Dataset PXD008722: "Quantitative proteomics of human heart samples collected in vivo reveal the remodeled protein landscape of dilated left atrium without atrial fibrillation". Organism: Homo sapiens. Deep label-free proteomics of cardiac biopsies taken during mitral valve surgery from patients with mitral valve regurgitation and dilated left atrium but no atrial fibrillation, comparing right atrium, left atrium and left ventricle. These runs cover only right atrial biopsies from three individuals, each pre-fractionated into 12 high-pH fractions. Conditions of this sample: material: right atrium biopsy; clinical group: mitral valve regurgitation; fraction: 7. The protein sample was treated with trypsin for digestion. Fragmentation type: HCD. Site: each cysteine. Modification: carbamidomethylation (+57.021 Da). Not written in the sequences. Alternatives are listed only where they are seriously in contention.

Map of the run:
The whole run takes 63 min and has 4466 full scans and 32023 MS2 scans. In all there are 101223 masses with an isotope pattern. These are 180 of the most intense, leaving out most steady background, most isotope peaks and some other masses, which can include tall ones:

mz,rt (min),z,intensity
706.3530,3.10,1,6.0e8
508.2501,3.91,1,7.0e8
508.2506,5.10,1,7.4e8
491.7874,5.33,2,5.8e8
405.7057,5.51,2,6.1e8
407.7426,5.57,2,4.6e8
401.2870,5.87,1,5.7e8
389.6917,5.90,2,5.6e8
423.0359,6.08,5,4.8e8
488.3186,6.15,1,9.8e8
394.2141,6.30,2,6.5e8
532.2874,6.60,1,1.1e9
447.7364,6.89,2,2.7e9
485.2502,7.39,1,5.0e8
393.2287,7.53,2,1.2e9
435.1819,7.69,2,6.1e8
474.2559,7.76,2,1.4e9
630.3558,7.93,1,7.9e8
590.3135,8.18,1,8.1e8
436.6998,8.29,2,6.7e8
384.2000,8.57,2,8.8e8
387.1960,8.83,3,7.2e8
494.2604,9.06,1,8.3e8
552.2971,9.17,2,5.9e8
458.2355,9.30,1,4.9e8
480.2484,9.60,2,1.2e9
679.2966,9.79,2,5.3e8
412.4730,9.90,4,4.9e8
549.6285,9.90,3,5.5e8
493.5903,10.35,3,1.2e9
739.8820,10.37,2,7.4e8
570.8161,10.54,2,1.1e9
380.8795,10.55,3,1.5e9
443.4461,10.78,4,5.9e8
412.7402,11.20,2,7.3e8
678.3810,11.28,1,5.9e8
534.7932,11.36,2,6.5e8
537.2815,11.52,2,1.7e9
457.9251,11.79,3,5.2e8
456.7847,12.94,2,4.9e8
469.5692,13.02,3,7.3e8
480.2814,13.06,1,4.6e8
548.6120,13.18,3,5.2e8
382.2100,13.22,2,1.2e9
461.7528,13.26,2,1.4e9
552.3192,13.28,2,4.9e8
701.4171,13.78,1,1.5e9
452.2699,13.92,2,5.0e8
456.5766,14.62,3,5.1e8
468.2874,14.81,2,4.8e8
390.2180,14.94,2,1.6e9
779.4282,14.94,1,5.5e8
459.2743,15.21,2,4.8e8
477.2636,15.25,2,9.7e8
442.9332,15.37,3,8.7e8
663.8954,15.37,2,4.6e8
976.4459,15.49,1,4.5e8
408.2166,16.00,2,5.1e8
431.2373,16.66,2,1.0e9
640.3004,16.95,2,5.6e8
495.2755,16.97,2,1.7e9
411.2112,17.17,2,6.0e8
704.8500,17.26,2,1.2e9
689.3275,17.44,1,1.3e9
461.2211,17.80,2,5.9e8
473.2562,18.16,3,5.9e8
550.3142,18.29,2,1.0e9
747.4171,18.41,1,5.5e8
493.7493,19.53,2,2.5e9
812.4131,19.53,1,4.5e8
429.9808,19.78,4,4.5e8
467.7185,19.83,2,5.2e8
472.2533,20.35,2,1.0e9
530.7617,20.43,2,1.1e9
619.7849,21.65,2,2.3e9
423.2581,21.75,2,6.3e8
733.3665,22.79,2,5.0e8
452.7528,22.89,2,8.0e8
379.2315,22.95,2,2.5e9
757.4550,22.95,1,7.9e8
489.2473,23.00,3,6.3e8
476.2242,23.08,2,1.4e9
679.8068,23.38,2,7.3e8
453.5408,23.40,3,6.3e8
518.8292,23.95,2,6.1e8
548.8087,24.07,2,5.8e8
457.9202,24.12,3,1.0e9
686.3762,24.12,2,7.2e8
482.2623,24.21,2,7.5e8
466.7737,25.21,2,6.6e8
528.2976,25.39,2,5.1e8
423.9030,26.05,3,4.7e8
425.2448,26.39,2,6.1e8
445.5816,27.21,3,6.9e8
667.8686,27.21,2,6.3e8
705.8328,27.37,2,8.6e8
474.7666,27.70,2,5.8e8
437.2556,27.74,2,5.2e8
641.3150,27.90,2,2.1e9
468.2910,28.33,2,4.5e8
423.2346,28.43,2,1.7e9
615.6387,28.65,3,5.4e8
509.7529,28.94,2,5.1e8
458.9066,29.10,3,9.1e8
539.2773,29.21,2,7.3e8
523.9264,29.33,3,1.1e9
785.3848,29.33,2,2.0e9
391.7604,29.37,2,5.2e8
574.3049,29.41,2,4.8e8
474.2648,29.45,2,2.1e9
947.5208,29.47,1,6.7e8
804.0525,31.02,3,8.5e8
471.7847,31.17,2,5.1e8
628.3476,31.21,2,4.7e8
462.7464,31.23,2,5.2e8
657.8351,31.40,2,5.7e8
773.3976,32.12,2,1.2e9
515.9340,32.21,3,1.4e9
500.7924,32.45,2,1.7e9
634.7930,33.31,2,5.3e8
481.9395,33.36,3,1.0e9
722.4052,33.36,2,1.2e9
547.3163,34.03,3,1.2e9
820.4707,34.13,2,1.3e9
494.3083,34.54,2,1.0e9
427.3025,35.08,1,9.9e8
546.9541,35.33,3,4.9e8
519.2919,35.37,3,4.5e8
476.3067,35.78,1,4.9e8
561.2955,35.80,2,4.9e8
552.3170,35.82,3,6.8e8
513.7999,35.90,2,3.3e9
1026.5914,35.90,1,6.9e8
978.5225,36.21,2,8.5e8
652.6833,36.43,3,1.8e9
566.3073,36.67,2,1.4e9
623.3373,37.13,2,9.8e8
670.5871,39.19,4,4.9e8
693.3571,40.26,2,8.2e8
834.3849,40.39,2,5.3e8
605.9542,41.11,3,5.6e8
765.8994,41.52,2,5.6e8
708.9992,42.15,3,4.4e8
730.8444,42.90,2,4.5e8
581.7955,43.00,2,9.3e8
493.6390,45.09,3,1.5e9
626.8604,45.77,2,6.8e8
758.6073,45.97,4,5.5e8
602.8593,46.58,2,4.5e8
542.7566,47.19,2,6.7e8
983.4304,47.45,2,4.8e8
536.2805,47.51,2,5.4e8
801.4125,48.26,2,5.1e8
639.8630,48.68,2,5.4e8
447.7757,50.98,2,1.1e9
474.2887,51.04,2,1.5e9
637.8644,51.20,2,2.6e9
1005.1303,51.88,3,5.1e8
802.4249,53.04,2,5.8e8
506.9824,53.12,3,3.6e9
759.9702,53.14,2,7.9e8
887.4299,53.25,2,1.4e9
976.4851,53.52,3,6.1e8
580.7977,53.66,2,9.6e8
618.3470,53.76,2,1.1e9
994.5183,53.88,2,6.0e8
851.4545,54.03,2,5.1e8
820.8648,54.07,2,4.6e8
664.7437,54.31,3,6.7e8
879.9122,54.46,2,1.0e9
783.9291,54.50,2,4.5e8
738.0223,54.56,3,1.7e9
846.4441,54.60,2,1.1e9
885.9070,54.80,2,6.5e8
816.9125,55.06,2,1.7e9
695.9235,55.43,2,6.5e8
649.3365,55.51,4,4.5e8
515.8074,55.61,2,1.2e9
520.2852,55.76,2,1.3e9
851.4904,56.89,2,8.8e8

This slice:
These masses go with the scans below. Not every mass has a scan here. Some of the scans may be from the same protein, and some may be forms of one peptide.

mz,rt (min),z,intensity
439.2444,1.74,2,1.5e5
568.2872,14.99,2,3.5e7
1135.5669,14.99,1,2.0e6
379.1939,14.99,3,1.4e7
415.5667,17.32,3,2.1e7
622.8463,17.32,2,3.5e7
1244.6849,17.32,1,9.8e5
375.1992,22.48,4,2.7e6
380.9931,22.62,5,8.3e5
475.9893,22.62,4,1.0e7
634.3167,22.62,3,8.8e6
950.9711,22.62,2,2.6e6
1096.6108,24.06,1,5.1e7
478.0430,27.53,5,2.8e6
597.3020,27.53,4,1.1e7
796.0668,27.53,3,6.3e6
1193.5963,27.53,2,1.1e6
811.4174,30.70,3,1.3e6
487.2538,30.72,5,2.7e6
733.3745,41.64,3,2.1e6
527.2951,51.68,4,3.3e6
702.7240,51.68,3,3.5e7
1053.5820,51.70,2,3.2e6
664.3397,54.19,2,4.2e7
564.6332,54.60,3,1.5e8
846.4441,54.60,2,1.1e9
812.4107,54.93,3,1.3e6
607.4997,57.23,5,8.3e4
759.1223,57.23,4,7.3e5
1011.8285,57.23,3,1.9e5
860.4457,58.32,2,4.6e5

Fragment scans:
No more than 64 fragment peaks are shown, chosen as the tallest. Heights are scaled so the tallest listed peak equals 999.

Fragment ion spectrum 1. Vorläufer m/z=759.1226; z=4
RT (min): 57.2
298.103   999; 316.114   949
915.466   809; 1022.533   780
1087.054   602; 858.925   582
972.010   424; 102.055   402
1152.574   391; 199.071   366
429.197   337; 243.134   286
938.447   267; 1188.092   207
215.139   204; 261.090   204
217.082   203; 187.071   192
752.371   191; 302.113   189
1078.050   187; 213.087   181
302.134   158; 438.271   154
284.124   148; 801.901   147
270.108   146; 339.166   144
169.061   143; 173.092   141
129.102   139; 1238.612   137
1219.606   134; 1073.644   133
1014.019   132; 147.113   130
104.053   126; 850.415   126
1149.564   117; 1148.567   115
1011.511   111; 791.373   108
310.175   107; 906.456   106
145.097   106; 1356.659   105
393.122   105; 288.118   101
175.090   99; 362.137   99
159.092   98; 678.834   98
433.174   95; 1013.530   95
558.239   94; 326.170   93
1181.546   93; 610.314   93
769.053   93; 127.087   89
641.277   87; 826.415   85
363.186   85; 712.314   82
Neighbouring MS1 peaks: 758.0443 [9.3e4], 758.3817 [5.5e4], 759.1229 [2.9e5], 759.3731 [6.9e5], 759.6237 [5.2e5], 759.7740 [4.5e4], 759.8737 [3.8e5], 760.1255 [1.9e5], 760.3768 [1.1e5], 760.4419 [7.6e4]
Peak labels: 298.103 (b3-H2O), 316.114 (b3), 915.466 (y16^2), 1022.533 (y18^2), 1087.054 (y19^2), 858.925 (y15^2), 972.010 (y17^2), 102.055 (imm. E), 1152.574 (y20^2), 199.071 (int. SE-H2O), 429.197 (b4), 243.134 (int. EL), 1188.092 (y21^2), 215.139 (int. TL), 261.090 (int. ME), 217.082 (int. SE), 187.071 (b2), 752.371 (y13^2), 1078.050 (y19-H2O^2), 302.134 (int. ETA), 438.271 (y3), 284.124 (int. ETA-H2O), 801.901 (y14^2), 169.061 (b2-H2O), 173.092 (int. TA), 129.102 (y1-H2O), 1238.612 (y22^2), 1219.606 (y11), 1014.019 (y18-NH3^2), 147.113 (y1), 104.053 (imm. M), 1149.564 (y10 iso1), 1148.567 (y10), 1011.511 (y9), 310.175 (y2), 145.097 (int. TA-CO), 1356.659 (y12), 288.118 (a3), 362.137 (int. MET), 678.834 (y12^2), 433.174 (int. ETAM), 1013.530 (y18-H2O^2), 558.239 (b5), 610.314 (y5), 641.277 (b6-H2O), 712.314 (b7-H2O)
Best candidate: [Acetyl]-GSELETAMETLINVFHAHSGKEGDKYK, probability 0.99

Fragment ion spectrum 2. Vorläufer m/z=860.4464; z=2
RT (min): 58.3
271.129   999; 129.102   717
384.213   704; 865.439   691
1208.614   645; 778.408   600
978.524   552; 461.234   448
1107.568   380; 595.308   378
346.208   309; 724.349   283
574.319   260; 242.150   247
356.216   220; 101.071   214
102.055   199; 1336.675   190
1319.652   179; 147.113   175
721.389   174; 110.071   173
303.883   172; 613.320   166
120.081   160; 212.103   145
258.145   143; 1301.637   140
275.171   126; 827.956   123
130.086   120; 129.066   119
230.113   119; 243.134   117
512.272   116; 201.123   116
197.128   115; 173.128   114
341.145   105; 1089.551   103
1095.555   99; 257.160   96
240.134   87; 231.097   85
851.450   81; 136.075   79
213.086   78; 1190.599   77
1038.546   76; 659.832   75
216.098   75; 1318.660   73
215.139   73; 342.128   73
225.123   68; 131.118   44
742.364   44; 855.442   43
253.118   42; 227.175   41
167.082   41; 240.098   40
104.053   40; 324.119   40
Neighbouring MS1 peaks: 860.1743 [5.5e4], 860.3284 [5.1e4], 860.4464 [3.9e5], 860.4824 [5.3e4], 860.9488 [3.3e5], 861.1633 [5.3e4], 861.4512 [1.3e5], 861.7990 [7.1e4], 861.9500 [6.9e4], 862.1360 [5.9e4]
Peak labels: 271.129 (b2), 129.102 (y1-H2O), 384.213 (b3), 865.439 (y8), 1208.614 (y11), 778.408 (y7), 978.524 (y9), 461.234 (y4), 1107.568 (y10), 595.308 (b5-H2O), 346.208 (y3), 724.349 (b6-H2O), 574.319 (y5), 242.150 (int. LQ), 356.216 (a3), 101.071 (imm. Q), 102.055 (imm. E), 1336.675 (y12), 1319.652 (y12-NH3), 147.113 (y1), 721.389 (y6), 613.320 (b5), 120.081 (imm. F), 212.103 (int. QT-H2O), 258.145 (y2-NH3), 275.171 (y2), 130.086 (y1-NH3), 230.113 (int. QT), 243.134 (a2), 512.272 (b4), 201.123 (int. LS), 173.128 (int. LS-CO), 1089.551 (y10-H2O), 257.160 (y2-H2O), 231.097 (int. TE), 213.086 (int. TE-H2O), 1190.599 (y11-H2O), 659.832 (y12-H2O^2), 1318.660 (y12-H2O), 742.364 (b6), 855.442 (b7), 253.118 (b2-H2O), 227.175 (int. LL)
Best candidate: [Formyl]-ELLQTELSGFLDAQK, probability 0.90

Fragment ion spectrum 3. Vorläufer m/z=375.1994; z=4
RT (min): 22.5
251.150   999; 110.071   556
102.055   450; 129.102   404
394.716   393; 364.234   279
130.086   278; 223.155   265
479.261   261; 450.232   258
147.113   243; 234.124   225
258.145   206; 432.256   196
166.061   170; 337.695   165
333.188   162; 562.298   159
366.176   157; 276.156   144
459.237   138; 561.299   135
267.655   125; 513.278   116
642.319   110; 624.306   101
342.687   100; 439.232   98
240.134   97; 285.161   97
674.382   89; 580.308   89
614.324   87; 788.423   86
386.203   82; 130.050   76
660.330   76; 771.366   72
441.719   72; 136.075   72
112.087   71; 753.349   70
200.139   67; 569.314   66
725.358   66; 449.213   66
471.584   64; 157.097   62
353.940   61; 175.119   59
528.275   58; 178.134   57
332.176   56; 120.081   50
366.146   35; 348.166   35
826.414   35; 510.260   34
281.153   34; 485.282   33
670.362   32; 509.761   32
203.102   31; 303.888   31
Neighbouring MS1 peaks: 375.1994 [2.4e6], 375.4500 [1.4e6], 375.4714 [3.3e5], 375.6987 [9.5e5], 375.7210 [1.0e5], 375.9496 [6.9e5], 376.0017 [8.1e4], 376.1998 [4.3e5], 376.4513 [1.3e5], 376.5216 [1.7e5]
Peak labels: 251.150 (b2), 110.071 (imm. H), 102.055 (imm. E), 129.102 (y1-H2O), 394.716 (y6^2), 364.234 (b3), 130.086 (y1-NH3), 223.155 (a2), 479.261 (b4), 450.232 (y7-H2O^2), 147.113 (y1), 258.145 (y2-H2O), 337.695 (y5^2), 562.298 (b5-H2O), 366.176 (int. HID), 276.156 (y2), 459.237 (y7^2), 561.299 (y4), 513.278 (int. ENLR), 240.134 (b4^2), 674.382 (y5), 580.308 (b5), 788.423 (y6), 386.203 (y6-NH3^2), 112.087 (imm. R-NH3), 528.275 (int. LREE), 510.260 (y8^2 iso1), 281.153 (y4^2), 509.761 (y8^2), 203.102 (y3^2)
Best candidate: LHIDTENLREEK with an M+1 precursor, probability 0.99

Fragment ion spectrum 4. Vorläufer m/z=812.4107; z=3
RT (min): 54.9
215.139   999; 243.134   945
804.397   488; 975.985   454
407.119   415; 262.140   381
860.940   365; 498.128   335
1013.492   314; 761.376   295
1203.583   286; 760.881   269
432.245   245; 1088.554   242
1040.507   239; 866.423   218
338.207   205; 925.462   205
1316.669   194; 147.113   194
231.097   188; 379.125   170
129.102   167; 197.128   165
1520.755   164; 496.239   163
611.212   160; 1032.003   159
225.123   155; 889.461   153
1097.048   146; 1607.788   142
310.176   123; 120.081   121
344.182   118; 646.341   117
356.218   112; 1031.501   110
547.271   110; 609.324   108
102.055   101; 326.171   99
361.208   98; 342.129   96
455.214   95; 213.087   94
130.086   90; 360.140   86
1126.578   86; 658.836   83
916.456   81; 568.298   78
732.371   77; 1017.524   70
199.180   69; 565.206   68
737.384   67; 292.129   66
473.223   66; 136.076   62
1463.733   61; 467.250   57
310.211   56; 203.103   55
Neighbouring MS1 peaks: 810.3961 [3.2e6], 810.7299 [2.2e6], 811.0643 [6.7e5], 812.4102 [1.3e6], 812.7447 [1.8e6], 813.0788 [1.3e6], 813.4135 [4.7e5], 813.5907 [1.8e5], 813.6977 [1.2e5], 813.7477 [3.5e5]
Peak labels: 215.139 (a2), 243.134 (b2), 804.397 (y15^2), 975.985 (y18^2), 262.140 (y2), 860.940 (y16^2), 1203.583 (y11), 760.881 (y14^2), 432.245 (y4), 1088.554 (y10), 1040.507 (y19^2), 338.207 (b3-H2O), 925.462 (y17^2), 1316.669 (y12), 147.113 (y1), 231.097 (int. Q[Deamidated]T), 129.102 (y1-H2O), 1520.755 (y14), 1032.003 (y19-H2O^2 iso1), 225.123 (b2-H2O), 889.461 (y8), 1097.048 (y20^2), 1607.788 (y15), 120.081 (imm. F), 344.182 (y3-NH3), 646.341 (y6), 356.218 (b3), 1031.501 (y19-H2O^2), 547.271 (y5), 102.055 (a1), 361.208 (y3), 342.129 (int. Q[Deamidated]TE-H2O), 213.087 (int. Q[Deamidated]T-H2O), 130.086 (y1-NH3), 360.140 (int. Q[Deamidated]TE), 658.836 (y12^2), 916.456 (y17-H2O^2), 568.298 (b5-H2O), 732.371 (y13^2), 1017.524 (y9), 292.129 (int. SGF), 473.223 (int. LQ[Deamidated]TE), 1463.733 (y13), 467.250 (b4-H2O), 203.103 (int. Q[Deamidated]T-CO)
Best candidate: ELLQ[Deamidated]TELSGFLDAQKDVDAVDK, probability 0.99

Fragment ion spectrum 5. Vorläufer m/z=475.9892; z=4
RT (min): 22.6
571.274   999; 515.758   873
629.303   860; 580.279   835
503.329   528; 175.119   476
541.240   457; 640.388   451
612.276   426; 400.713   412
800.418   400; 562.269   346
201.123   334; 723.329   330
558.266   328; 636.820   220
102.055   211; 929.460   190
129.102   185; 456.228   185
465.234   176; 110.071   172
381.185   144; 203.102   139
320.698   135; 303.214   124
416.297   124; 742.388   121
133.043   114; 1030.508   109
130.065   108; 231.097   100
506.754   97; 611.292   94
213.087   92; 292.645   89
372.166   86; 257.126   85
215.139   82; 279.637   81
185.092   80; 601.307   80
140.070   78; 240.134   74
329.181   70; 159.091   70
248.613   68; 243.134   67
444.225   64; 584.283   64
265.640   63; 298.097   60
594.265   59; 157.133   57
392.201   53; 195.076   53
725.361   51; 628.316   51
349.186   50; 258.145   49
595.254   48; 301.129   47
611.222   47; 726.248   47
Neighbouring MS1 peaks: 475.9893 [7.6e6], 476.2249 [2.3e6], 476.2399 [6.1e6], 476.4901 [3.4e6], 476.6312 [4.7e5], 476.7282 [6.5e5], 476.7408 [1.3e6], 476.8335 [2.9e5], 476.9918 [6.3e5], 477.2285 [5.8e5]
Peak labels: 571.274 (y9-H2O^2), 515.758 (y8^2), 629.303 (b5), 580.279 (y9^2), 503.329 (y4), 175.119 (y1), 541.240 (b4-NH3), 640.388 (y5), 612.276 (b5-NH3), 400.713 (y6^2), 800.418 (y6), 201.123 (int. SL), 558.266 (b4), 636.820 (y10^2), 102.055 (imm. E), 929.460 (y7), 456.228 (y7-H2O^2), 465.234 (y7^2), 110.071 (imm. H), 203.102 (int. ET-CO), 320.698 (y5^2), 303.214 (y2), 416.297 (y3), 742.388 (b6), 133.043 (imm. C(cam)), 1030.508 (y8), 231.097 (int. ET), 506.754 (y8-H2O^2), 611.292 (b5-H2O), 213.087 (int. ET-H2O), 372.166 (int. WNA), 215.139 (int. LE-CO), 279.637 (b4^2), 601.307 (a5), 240.134 (b2-H2O), 159.091 (imm. W), 243.134 (int. LE), 444.225 (b3), 298.097 (int. CH), 392.201 (y6-NH3^2), 725.361 (b6-NH3), 258.145 (b2), 301.129 (int. WN)
Best candidate: KEWNALETECHSLKR, probability 0.99

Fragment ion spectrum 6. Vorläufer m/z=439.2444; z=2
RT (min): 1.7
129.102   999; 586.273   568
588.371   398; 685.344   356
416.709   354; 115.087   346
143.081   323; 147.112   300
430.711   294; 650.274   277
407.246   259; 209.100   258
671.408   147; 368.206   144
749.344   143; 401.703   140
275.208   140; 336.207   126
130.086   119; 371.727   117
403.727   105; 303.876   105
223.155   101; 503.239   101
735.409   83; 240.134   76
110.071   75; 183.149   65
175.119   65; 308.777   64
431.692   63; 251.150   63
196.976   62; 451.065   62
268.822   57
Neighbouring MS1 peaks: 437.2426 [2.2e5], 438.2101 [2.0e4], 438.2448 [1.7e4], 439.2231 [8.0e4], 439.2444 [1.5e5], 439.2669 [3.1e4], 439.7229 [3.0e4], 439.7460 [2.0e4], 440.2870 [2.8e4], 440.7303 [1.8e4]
Peak labels: 129.102 (y1-H2O), 588.371 (y5), 115.087 (a2), 143.081 (b2), 147.112 (y1), 407.246 (precursor-CH4SO^2), 671.408 (y6-CH4SO), 368.206 (y6^2), 275.208 (y2), 336.207 (y6-CH4SO^2), 130.086 (y1-NH3), 371.727 (y7-CH4SO^2), 403.727 (y7^2), 735.409 (y6)
Best candidate: AAM[Oxidation]ALEKK, probability 0.90

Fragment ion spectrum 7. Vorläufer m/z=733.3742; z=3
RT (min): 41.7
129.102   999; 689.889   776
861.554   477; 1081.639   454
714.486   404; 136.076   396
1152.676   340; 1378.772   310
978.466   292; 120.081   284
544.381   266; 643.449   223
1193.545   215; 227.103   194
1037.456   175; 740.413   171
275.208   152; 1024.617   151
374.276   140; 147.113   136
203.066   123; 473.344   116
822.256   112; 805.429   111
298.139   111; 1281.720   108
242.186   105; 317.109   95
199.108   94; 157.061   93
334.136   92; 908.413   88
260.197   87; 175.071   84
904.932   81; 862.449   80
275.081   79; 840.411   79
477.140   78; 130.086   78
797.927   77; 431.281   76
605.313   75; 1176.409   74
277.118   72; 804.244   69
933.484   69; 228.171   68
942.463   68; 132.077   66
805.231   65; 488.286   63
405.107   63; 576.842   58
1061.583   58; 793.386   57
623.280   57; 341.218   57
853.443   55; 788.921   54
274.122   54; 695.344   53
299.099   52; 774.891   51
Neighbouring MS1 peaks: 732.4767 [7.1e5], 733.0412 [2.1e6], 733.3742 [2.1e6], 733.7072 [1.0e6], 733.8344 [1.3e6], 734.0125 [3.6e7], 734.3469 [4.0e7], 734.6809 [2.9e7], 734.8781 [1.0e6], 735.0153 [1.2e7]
Peak labels: 129.102 (y1-H2O), 978.466 (y16^2), 120.081 (imm. F), 147.113 (y1), 805.429 (y7), 242.186 (b2), 260.197 (y2), 904.932 (b15^2), 840.411 (y14^2), 130.086 (y1-NH3), 605.313 (y5), 933.484 (y8), 1061.583 (y9), 695.344 (y17^3), 774.891 (y13^2)
Best candidate: LKFEMTEQEKQSITDELK with an M+1 precursor, probability 0.99

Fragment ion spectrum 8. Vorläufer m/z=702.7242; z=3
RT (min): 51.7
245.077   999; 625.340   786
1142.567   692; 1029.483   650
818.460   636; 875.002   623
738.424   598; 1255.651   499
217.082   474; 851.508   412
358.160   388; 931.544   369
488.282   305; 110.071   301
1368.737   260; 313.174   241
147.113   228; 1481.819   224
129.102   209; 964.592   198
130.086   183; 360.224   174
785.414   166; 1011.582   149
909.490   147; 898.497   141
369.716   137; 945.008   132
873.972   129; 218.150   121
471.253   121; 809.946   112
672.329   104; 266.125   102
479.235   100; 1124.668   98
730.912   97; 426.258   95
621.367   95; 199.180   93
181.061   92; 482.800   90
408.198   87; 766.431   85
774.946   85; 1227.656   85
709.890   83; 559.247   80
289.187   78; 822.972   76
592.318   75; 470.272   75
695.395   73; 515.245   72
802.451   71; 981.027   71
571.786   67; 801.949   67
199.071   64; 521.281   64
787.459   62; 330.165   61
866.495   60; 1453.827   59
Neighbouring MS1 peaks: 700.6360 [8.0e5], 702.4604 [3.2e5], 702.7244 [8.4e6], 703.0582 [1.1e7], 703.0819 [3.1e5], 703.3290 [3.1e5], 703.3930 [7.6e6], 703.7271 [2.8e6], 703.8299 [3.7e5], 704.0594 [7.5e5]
Peak labels: 245.077 (b2), 625.340 (y6), 1142.567 (b10), 1029.483 (b9), 818.460 (y15^2), 875.002 (y16^2), 738.424 (y7), 1255.651 (b11), 217.082 (a2), 851.508 (y8), 358.160 (b3), 931.544 (y17^2), 488.282 (y5), 110.071 (imm. H), 1368.737 (b12), 313.174 (y6^2), 147.113 (y1), 1481.819 (b13), 129.102 (y1-H2O), 964.592 (y9), 130.086 (y1-NH3), 360.224 (y4), 785.414 (b7), 909.490 (b16^2), 369.716 (y7^2), 945.008 (b17^2), 873.972 (b15^2), 218.150 (y2), 809.946 (b14^2), 266.125 (int. HQ), 730.912 (y13-NH3^2), 426.258 (y8^2), 621.367 (y17^3), 482.800 (y9^2), 408.198 (int. HQAA), 766.431 (y14-NH3^2), 774.946 (y14^2), 1227.656 (a11), 289.187 (y3), 515.245 (b9^2), 571.786 (b10^2), 330.165 (a3), 866.495 (y16-NH3^2), 1453.827 (a13)
Best candidate: DELLSARDEILLLHQAAAK, probability 0.99

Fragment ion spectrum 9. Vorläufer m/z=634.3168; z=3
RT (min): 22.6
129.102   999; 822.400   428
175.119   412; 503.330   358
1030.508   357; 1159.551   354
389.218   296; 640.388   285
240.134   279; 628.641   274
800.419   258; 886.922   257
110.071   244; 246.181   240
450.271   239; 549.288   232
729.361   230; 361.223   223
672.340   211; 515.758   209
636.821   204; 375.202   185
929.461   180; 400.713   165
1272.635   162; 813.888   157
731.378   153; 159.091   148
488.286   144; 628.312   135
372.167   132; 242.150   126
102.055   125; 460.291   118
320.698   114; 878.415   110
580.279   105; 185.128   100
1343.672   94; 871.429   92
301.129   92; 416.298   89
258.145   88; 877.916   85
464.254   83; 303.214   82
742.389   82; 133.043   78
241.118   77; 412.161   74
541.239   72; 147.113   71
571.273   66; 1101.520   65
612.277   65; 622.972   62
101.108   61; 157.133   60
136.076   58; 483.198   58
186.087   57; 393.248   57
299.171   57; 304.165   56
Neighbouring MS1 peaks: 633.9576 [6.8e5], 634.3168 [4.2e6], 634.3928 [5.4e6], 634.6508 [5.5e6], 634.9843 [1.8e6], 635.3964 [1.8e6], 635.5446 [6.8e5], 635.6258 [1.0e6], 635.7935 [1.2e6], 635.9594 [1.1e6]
The same neutral mass as scan 5, at another charge and at about the same time. Shared peaks include that scan's y5^2, y6, y6^2, y7, y8, y8^2, y9^2 and y10^2.
Peak labels: 822.400 (y13^2), 175.119 (y1), 503.330 (y4), 1030.508 (y8), 1159.551 (y9), 640.388 (y5), 240.134 (b2-H2O), 628.641 (precursor-NH3^3), 800.419 (y6), 886.922 (y14^2), 110.071 (imm. H), 729.361 (y12^2), 672.340 (y11^2), 515.758 (y8^2), 636.821 (y10^2), 929.461 (y7), 400.713 (y6^2), 1272.635 (y10), 813.888 (y13-NH3^2), 159.091 (imm. W), 628.312 (precursor-H2O^3), 372.167 (int. WNA), 102.055 (imm. E), 320.698 (y5^2), 878.415 (y14-NH3^2), 580.279 (y9^2), 185.128 (int. AL), 1343.672 (y11), 871.429 (b7), 301.129 (int. WN), 416.298 (y3), 258.145 (b2), 877.916 (y14-H2O^2), 303.214 (y2), 742.389 (b6), 133.043 (imm. C(cam)), 241.118 (b2-NH3), 541.239 (b4-NH3), 571.273 (y9-H2O^2), 1101.520 (b9), 612.277 (b5-NH3), 101.108 (a1), 157.133 (int. AL-CO), 186.087 (int. NA), 299.171 (int. NAL)
Best candidate: KEWNALETECHSLKR, probability 0.99

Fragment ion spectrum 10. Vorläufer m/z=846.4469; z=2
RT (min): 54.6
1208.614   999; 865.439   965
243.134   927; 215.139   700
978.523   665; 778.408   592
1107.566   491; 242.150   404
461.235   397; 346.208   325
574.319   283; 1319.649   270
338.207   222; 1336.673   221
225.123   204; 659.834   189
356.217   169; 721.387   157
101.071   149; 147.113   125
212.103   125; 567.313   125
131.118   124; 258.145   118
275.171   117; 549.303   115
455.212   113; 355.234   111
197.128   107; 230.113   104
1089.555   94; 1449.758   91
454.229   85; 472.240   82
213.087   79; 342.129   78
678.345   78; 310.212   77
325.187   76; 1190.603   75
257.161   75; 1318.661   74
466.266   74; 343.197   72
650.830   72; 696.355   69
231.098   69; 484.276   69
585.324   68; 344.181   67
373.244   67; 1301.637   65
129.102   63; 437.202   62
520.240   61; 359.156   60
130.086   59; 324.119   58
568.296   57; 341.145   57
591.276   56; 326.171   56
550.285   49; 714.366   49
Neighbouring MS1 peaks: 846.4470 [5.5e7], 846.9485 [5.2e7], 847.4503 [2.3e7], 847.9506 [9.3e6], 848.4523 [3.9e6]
Compared with scan 2, this peptide measures about 28.00 Da lighter. Recurring here: scan 2's y5, y6, y7, y8, y9, y10, y11 and y12. Moved by the same mass: scan 2's b2 to 243.134, b3 to 356.217, b4 to 484.276, b5 to 585.324, b6 to 714.366.
Peak labels: 1208.614 (y11), 865.439 (y8), 243.134 (b2), 215.139 (a2), 978.523 (y9), 778.408 (y7), 1107.566 (y10), 242.150 (int. LQ), 461.235 (y4), 346.208 (y3), 574.319 (y5), 1319.649 (y12-NH3), 338.207 (b3-H2O), 1336.673 (y12), 225.123 (b2-H2O), 659.834 (y12-H2O^2), 356.217 (b3), 721.387 (y6), 101.071 (imm. Q), 147.113 (y1), 212.103 (int. QT-H2O), 567.313 (b5-H2O), 258.145 (y2-NH3), 275.171 (y2), 355.234 (int. LLQ), 230.113 (int. QT), 1089.555 (y10-H2O), 1449.758 (y13), 472.240 (int. LQTE), 213.087 (int. TE-H2O), 325.187 (int. LQT-H2O), 1190.603 (y11-H2O), 257.161 (y2-H2O), 1318.661 (y12-H2O), 466.266 (b4-H2O), 343.197 (int. LQT), 696.355 (b6-H2O), 231.098 (int. TE), 484.276 (b4), 585.324 (b5), 344.181 (int. TEL), 129.102 (y1-H2O), 359.156 (int. QTE), 130.086 (y1-NH3), 568.296 (b5-NH3), 341.145 (int. QTE-H2O), 326.171 (int. TEL-H2O), 714.366 (b6)
Best candidate: ELLQTELSGFLDAQK, probability 0.99

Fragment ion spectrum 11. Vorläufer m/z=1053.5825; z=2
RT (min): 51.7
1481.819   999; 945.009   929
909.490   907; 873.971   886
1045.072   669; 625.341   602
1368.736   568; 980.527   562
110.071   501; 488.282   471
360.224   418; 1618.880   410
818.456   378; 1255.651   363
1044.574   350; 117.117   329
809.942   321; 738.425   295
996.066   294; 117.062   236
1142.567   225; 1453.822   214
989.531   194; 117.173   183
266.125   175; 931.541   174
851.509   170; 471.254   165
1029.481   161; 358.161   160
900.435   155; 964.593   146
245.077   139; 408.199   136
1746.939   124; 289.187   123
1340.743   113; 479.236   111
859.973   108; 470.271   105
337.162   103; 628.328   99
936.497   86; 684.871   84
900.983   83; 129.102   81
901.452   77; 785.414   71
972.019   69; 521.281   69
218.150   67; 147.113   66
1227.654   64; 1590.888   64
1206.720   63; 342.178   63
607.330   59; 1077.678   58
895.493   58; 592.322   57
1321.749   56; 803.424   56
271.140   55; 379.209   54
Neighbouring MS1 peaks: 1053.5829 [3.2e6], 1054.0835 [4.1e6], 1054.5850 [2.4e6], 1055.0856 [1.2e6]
Same neutral mass as scan 8, in a different charge state and at about the same time. The peaks in common include scan 8's y4, y5, y6, y7, y8, y9, y15^2 and y17^2.
Peak labels: 1481.819 (b13), 945.009 (b17^2), 909.490 (b16^2), 873.971 (b15^2), 1045.072 (precursor-NH3^2), 625.341 (y6), 1368.736 (b12), 980.527 (b18^2), 110.071 (imm. H), 488.282 (y5), 360.224 (y4), 1618.880 (b14), 818.456 (y15^2), 1255.651 (b11), 1044.574 (precursor-H2O^2), 809.942 (b14^2), 738.425 (y7), 996.066 (y18^2), 1142.567 (b10), 1453.822 (a13), 266.125 (int. HQ), 931.541 (y17^2), 851.509 (y8), 471.254 (y5-NH3), 1029.481 (b9), 358.161 (b3), 900.435 (b8), 964.593 (y9), 245.077 (b2), 408.199 (int. HQAA), 1746.939 (b15), 289.187 (y3), 1340.743 (a12), 337.162 (int. HQA), 628.328 (b11^2), 936.497 (b17-NH3^2), 684.871 (b12^2), 900.983 (b16-NH3^2), 129.102 (y1-H2O), 785.414 (b7), 972.019 (b18-NH3^2), 218.150 (y2), 147.113 (y1), 1227.654 (a11), 1590.888 (a14), 1206.720 (y11), 342.178 (int. QAAA), 1077.678 (y10), 1321.749 (y12), 271.140 (int. QAA), 379.209 (int. LHQ)
Best candidate: DELLSARDEILLLHQAAAK, probability 0.99

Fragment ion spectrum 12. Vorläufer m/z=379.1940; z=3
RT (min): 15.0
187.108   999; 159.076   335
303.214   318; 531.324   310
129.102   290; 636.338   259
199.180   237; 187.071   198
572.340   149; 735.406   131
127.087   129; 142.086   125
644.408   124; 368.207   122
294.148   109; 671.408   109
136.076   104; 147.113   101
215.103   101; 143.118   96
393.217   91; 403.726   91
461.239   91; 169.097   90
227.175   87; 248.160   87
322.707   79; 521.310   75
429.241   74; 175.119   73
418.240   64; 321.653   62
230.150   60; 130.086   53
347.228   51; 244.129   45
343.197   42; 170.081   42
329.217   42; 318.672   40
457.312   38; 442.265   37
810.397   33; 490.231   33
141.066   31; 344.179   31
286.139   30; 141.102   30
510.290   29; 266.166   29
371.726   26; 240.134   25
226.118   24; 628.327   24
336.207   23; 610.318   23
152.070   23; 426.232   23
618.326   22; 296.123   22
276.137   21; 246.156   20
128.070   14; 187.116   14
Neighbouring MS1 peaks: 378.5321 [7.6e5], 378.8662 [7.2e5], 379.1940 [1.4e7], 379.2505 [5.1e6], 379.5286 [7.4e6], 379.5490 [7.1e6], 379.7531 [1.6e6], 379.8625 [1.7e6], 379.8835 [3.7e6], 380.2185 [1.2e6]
Peak labels: 187.108 (a2), 129.102 (y1-H2O), 636.338 (y5), 572.340 (y5-CH4SO), 735.406 (y6), 368.207 (y6^2), 294.148 (y2), 671.408 (y6-CH4SO), 147.113 (y1), 215.103 (b2), 393.217 (y3), 403.726 (y7^2), 461.239 (y8^2), 521.310 (y4), 429.241 (y8-CH4SO^2), 230.150 (y2-CH4SO), 130.086 (y1-NH3), 343.197 (int. VDK), 329.217 (y3-CH4SO), 318.672 (y5^2), 457.312 (y4-CH4SO), 442.265 (int. VDKV), 490.231 (int. DKVM[Oxidation]), 286.139 (int. VDA), 371.726 (y7-CH4SO^2), 336.207 (y6-CH4SO^2), 618.326 (y5-H2O), 276.137 (y2-H2O)
Best candidate: DVDAVDKVM[Oxidation]K, probability 0.99

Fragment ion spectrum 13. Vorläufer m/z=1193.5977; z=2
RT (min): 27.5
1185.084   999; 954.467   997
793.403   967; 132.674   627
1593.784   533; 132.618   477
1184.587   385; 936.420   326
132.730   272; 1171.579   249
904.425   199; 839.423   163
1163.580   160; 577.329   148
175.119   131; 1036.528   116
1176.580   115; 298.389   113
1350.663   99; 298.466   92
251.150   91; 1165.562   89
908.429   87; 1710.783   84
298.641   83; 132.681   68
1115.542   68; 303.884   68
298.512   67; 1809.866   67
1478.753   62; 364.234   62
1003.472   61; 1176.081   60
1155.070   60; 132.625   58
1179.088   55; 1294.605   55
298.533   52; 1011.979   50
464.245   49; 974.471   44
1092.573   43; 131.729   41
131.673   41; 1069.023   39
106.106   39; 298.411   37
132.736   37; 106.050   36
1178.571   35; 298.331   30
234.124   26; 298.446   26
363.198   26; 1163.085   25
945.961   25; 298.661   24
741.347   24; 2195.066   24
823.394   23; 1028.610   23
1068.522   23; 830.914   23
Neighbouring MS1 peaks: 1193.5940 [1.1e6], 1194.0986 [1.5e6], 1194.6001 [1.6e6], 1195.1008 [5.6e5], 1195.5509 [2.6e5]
Peak labels: 1185.084 (precursor-NH3^2), 954.467 (y16^2), 793.403 (y7), 1593.784 (b13), 1184.587 (precursor-H2O^2), 839.423 (y14^2), 577.329 (y5), 175.119 (y1), 1036.528 (y9), 1350.663 (b11), 251.150 (b2), 1165.562 (y10), 908.429 (y8), 1809.866 (b15), 1478.753 (b12), 364.234 (b3), 1003.472 (y17-NH3^2), 1294.605 (y11), 1011.979 (y17^2), 464.245 (y4), 1092.573 (b9), 1069.023 (y18^2 iso1), 363.198 (y3), 945.961 (y16-NH3^2), 823.394 (b7), 1068.522 (y18^2), 830.914 (y14-NH3^2)
Best candidate: LHIDTENLREEKDSEITSTR, probability 0.99

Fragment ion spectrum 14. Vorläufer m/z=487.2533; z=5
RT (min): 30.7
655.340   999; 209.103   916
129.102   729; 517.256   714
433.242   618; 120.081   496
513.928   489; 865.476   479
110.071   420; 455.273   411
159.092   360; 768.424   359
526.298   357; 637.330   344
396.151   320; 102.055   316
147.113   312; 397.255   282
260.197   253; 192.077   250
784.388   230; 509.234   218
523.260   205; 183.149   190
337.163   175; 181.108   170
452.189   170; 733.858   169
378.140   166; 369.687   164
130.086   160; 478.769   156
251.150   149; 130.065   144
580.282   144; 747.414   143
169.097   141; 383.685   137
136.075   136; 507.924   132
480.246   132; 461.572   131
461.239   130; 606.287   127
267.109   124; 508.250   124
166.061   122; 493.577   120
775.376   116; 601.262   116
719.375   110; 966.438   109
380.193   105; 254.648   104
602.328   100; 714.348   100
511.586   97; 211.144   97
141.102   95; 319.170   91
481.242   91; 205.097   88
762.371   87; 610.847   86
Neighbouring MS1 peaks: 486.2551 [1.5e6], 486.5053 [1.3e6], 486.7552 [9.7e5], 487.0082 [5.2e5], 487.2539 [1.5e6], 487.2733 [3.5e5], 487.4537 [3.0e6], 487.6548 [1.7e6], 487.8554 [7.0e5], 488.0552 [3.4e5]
Peak labels: 655.340 (y5), 209.103 (b2), 129.102 (y1-H2O), 433.242 (y7^2), 120.081 (imm. F), 865.476 (y7), 110.071 (imm. H), 159.092 (imm. W), 768.424 (y6), 526.298 (y4), 637.330 (y5-H2O), 396.151 (int. EEH), 102.055 (imm. E), 147.113 (y1), 397.255 (y3), 260.197 (y2), 784.388 (b14^2), 509.234 (int. LEEH), 523.260 (b14^3), 183.149 (int. PL-CO), 337.163 (b3), 181.108 (a2), 452.189 (b4), 733.858 (b13^2), 378.140 (int. EEH-H2O), 130.086 (y1-NH3), 251.150 (int. HL), 580.282 (b5), 169.097 (int. PA), 383.685 (b6^2), 606.287 (int. PLEEH), 267.109 (int. EH), 775.376 (b14-H2O^2), 719.375 (int. PLEEHL), 966.438 (b8), 380.193 (int. EHL), 254.648 (y4-H2O^2), 211.144 (int. PL), 141.102 (int. PA-CO), 319.170 (y5-H2O^2), 205.097 (int. FG)
Best candidate: AHQDKWAEKPAFGTPLEEHLK, probability 0.99

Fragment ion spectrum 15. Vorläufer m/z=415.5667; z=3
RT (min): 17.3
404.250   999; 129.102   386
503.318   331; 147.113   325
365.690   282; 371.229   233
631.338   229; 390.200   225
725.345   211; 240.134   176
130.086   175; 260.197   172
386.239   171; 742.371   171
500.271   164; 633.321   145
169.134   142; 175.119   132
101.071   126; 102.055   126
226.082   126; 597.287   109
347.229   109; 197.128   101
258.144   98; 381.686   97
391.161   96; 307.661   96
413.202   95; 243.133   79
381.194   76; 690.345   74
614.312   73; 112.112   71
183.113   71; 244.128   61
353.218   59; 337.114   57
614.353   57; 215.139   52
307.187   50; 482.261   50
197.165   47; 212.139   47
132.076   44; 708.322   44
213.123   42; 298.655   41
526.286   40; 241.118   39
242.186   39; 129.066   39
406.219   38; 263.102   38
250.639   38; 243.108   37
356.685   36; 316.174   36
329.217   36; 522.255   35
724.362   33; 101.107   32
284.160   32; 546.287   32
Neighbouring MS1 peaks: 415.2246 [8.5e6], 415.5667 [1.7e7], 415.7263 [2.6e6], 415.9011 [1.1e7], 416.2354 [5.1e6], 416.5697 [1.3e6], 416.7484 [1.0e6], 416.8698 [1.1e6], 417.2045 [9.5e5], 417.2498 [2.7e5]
Peak labels: 404.250 (y4), 129.102 (y1-H2O), 503.318 (y5), 147.113 (y1), 371.229 (b3), 725.345 (b6-NH3), 240.134 (b2-H2O), 130.086 (y1-NH3), 260.197 (y2), 386.239 (y4-H2O), 742.371 (b6), 500.271 (b4), 101.071 (imm. Q), 102.055 (imm. E), 597.287 (b5-NH3), 347.229 (y3), 258.144 (b2), 307.661 (b5^2), 243.133 (int. EL), 614.312 (b5), 244.128 (int. VGS), 353.218 (b3-H2O), 614.353 (y6-NH3), 215.139 (int. EL-CO), 307.187 (y6-H2O^2), 482.261 (b4-H2O), 298.655 (b5-H2O^2), 241.118 (b2-NH3), 242.186 (y2-H2O), 250.639 (b4^2), 243.108 (int. NQ), 329.217 (y3-H2O), 724.362 (b6-H2O), 101.107 (a1)
Best candidate: KELENQVGSLK, probability 0.99

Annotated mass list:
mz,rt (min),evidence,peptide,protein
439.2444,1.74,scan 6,AAM[Oxidation]ALEKK,FTL
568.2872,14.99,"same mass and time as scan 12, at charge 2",DVDAVDKVM[Oxidation]K,S100A1
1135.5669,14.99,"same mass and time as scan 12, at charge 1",DVDAVDKVM[Oxidation]K,S100A1
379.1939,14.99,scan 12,DVDAVDKVM[Oxidation]K,S100A1
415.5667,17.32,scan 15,KELENQVGSLK,SLMAP
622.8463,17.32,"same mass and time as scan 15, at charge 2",KELENQVGSLK,SLMAP
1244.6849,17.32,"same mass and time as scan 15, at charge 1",KELENQVGSLK,SLMAP
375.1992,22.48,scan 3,LHIDTENLREEK with an M+1 precursor,SLMAP
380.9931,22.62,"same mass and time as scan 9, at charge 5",KEWNALETECHSLKR,SLMAP
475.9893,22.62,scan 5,KEWNALETECHSLKR,SLMAP
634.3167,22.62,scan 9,KEWNALETECHSLKR,SLMAP
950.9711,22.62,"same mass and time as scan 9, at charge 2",KEWNALETECHSLKR,SLMAP
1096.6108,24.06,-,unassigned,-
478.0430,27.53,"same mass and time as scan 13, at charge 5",LHIDTENLREEKDSEITSTR,SLMAP
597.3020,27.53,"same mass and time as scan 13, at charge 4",LHIDTENLREEKDSEITSTR,SLMAP
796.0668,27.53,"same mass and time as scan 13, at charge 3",LHIDTENLREEKDSEITSTR,SLMAP
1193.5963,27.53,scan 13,LHIDTENLREEKDSEITSTR,SLMAP
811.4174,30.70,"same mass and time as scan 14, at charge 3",AHQDKWAEKPAFGTPLEEHLK,ARHGAP17
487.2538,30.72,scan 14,AHQDKWAEKPAFGTPLEEHLK,ARHGAP17
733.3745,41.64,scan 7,LKFEMTEQEKQSITDELK with an M+1 precursor,SLMAP
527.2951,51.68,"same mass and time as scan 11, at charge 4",DELLSARDEILLLHQAAAK,SLMAP
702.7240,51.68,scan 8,DELLSARDEILLLHQAAAK,SLMAP
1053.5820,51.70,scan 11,DELLSARDEILLLHQAAAK,SLMAP
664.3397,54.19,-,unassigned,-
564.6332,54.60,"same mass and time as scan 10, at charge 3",ELLQTELSGFLDAQK,S100A1
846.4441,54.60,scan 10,ELLQTELSGFLDAQK,S100A1
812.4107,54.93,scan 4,ELLQ[Deamidated]TELSGFLDAQKDVDAVDK,S100A1
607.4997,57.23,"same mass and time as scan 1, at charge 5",[Acetyl]-GSELETAMETLINVFHAHSGKEGDKYK,S100A1
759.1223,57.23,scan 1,[Acetyl]-GSELETAMETLINVFHAHSGKEGDKYK,S100A1
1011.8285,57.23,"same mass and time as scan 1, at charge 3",[Acetyl]-GSELETAMETLINVFHAHSGKEGDKYK,S100A1
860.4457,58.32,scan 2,[Formyl]-ELLQTELSGFLDAQK,S100A1

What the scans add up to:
- Scans 1, 2, 4, 10 and 12: 4 peptides of Protein S100-A1 (S100A1, P23297). These scans cover residues 2-28 and 36-60 of its 94 residues.
- Scans 3, 5, 7, 8, 9, 11, 13 and 15: 6 peptides of Sarcolemmal membrane-associated protein (SLMAP, Q14BN4). These scans cover residues 555-593, 664-678, 716-726 and 766-783 of its 828 residues.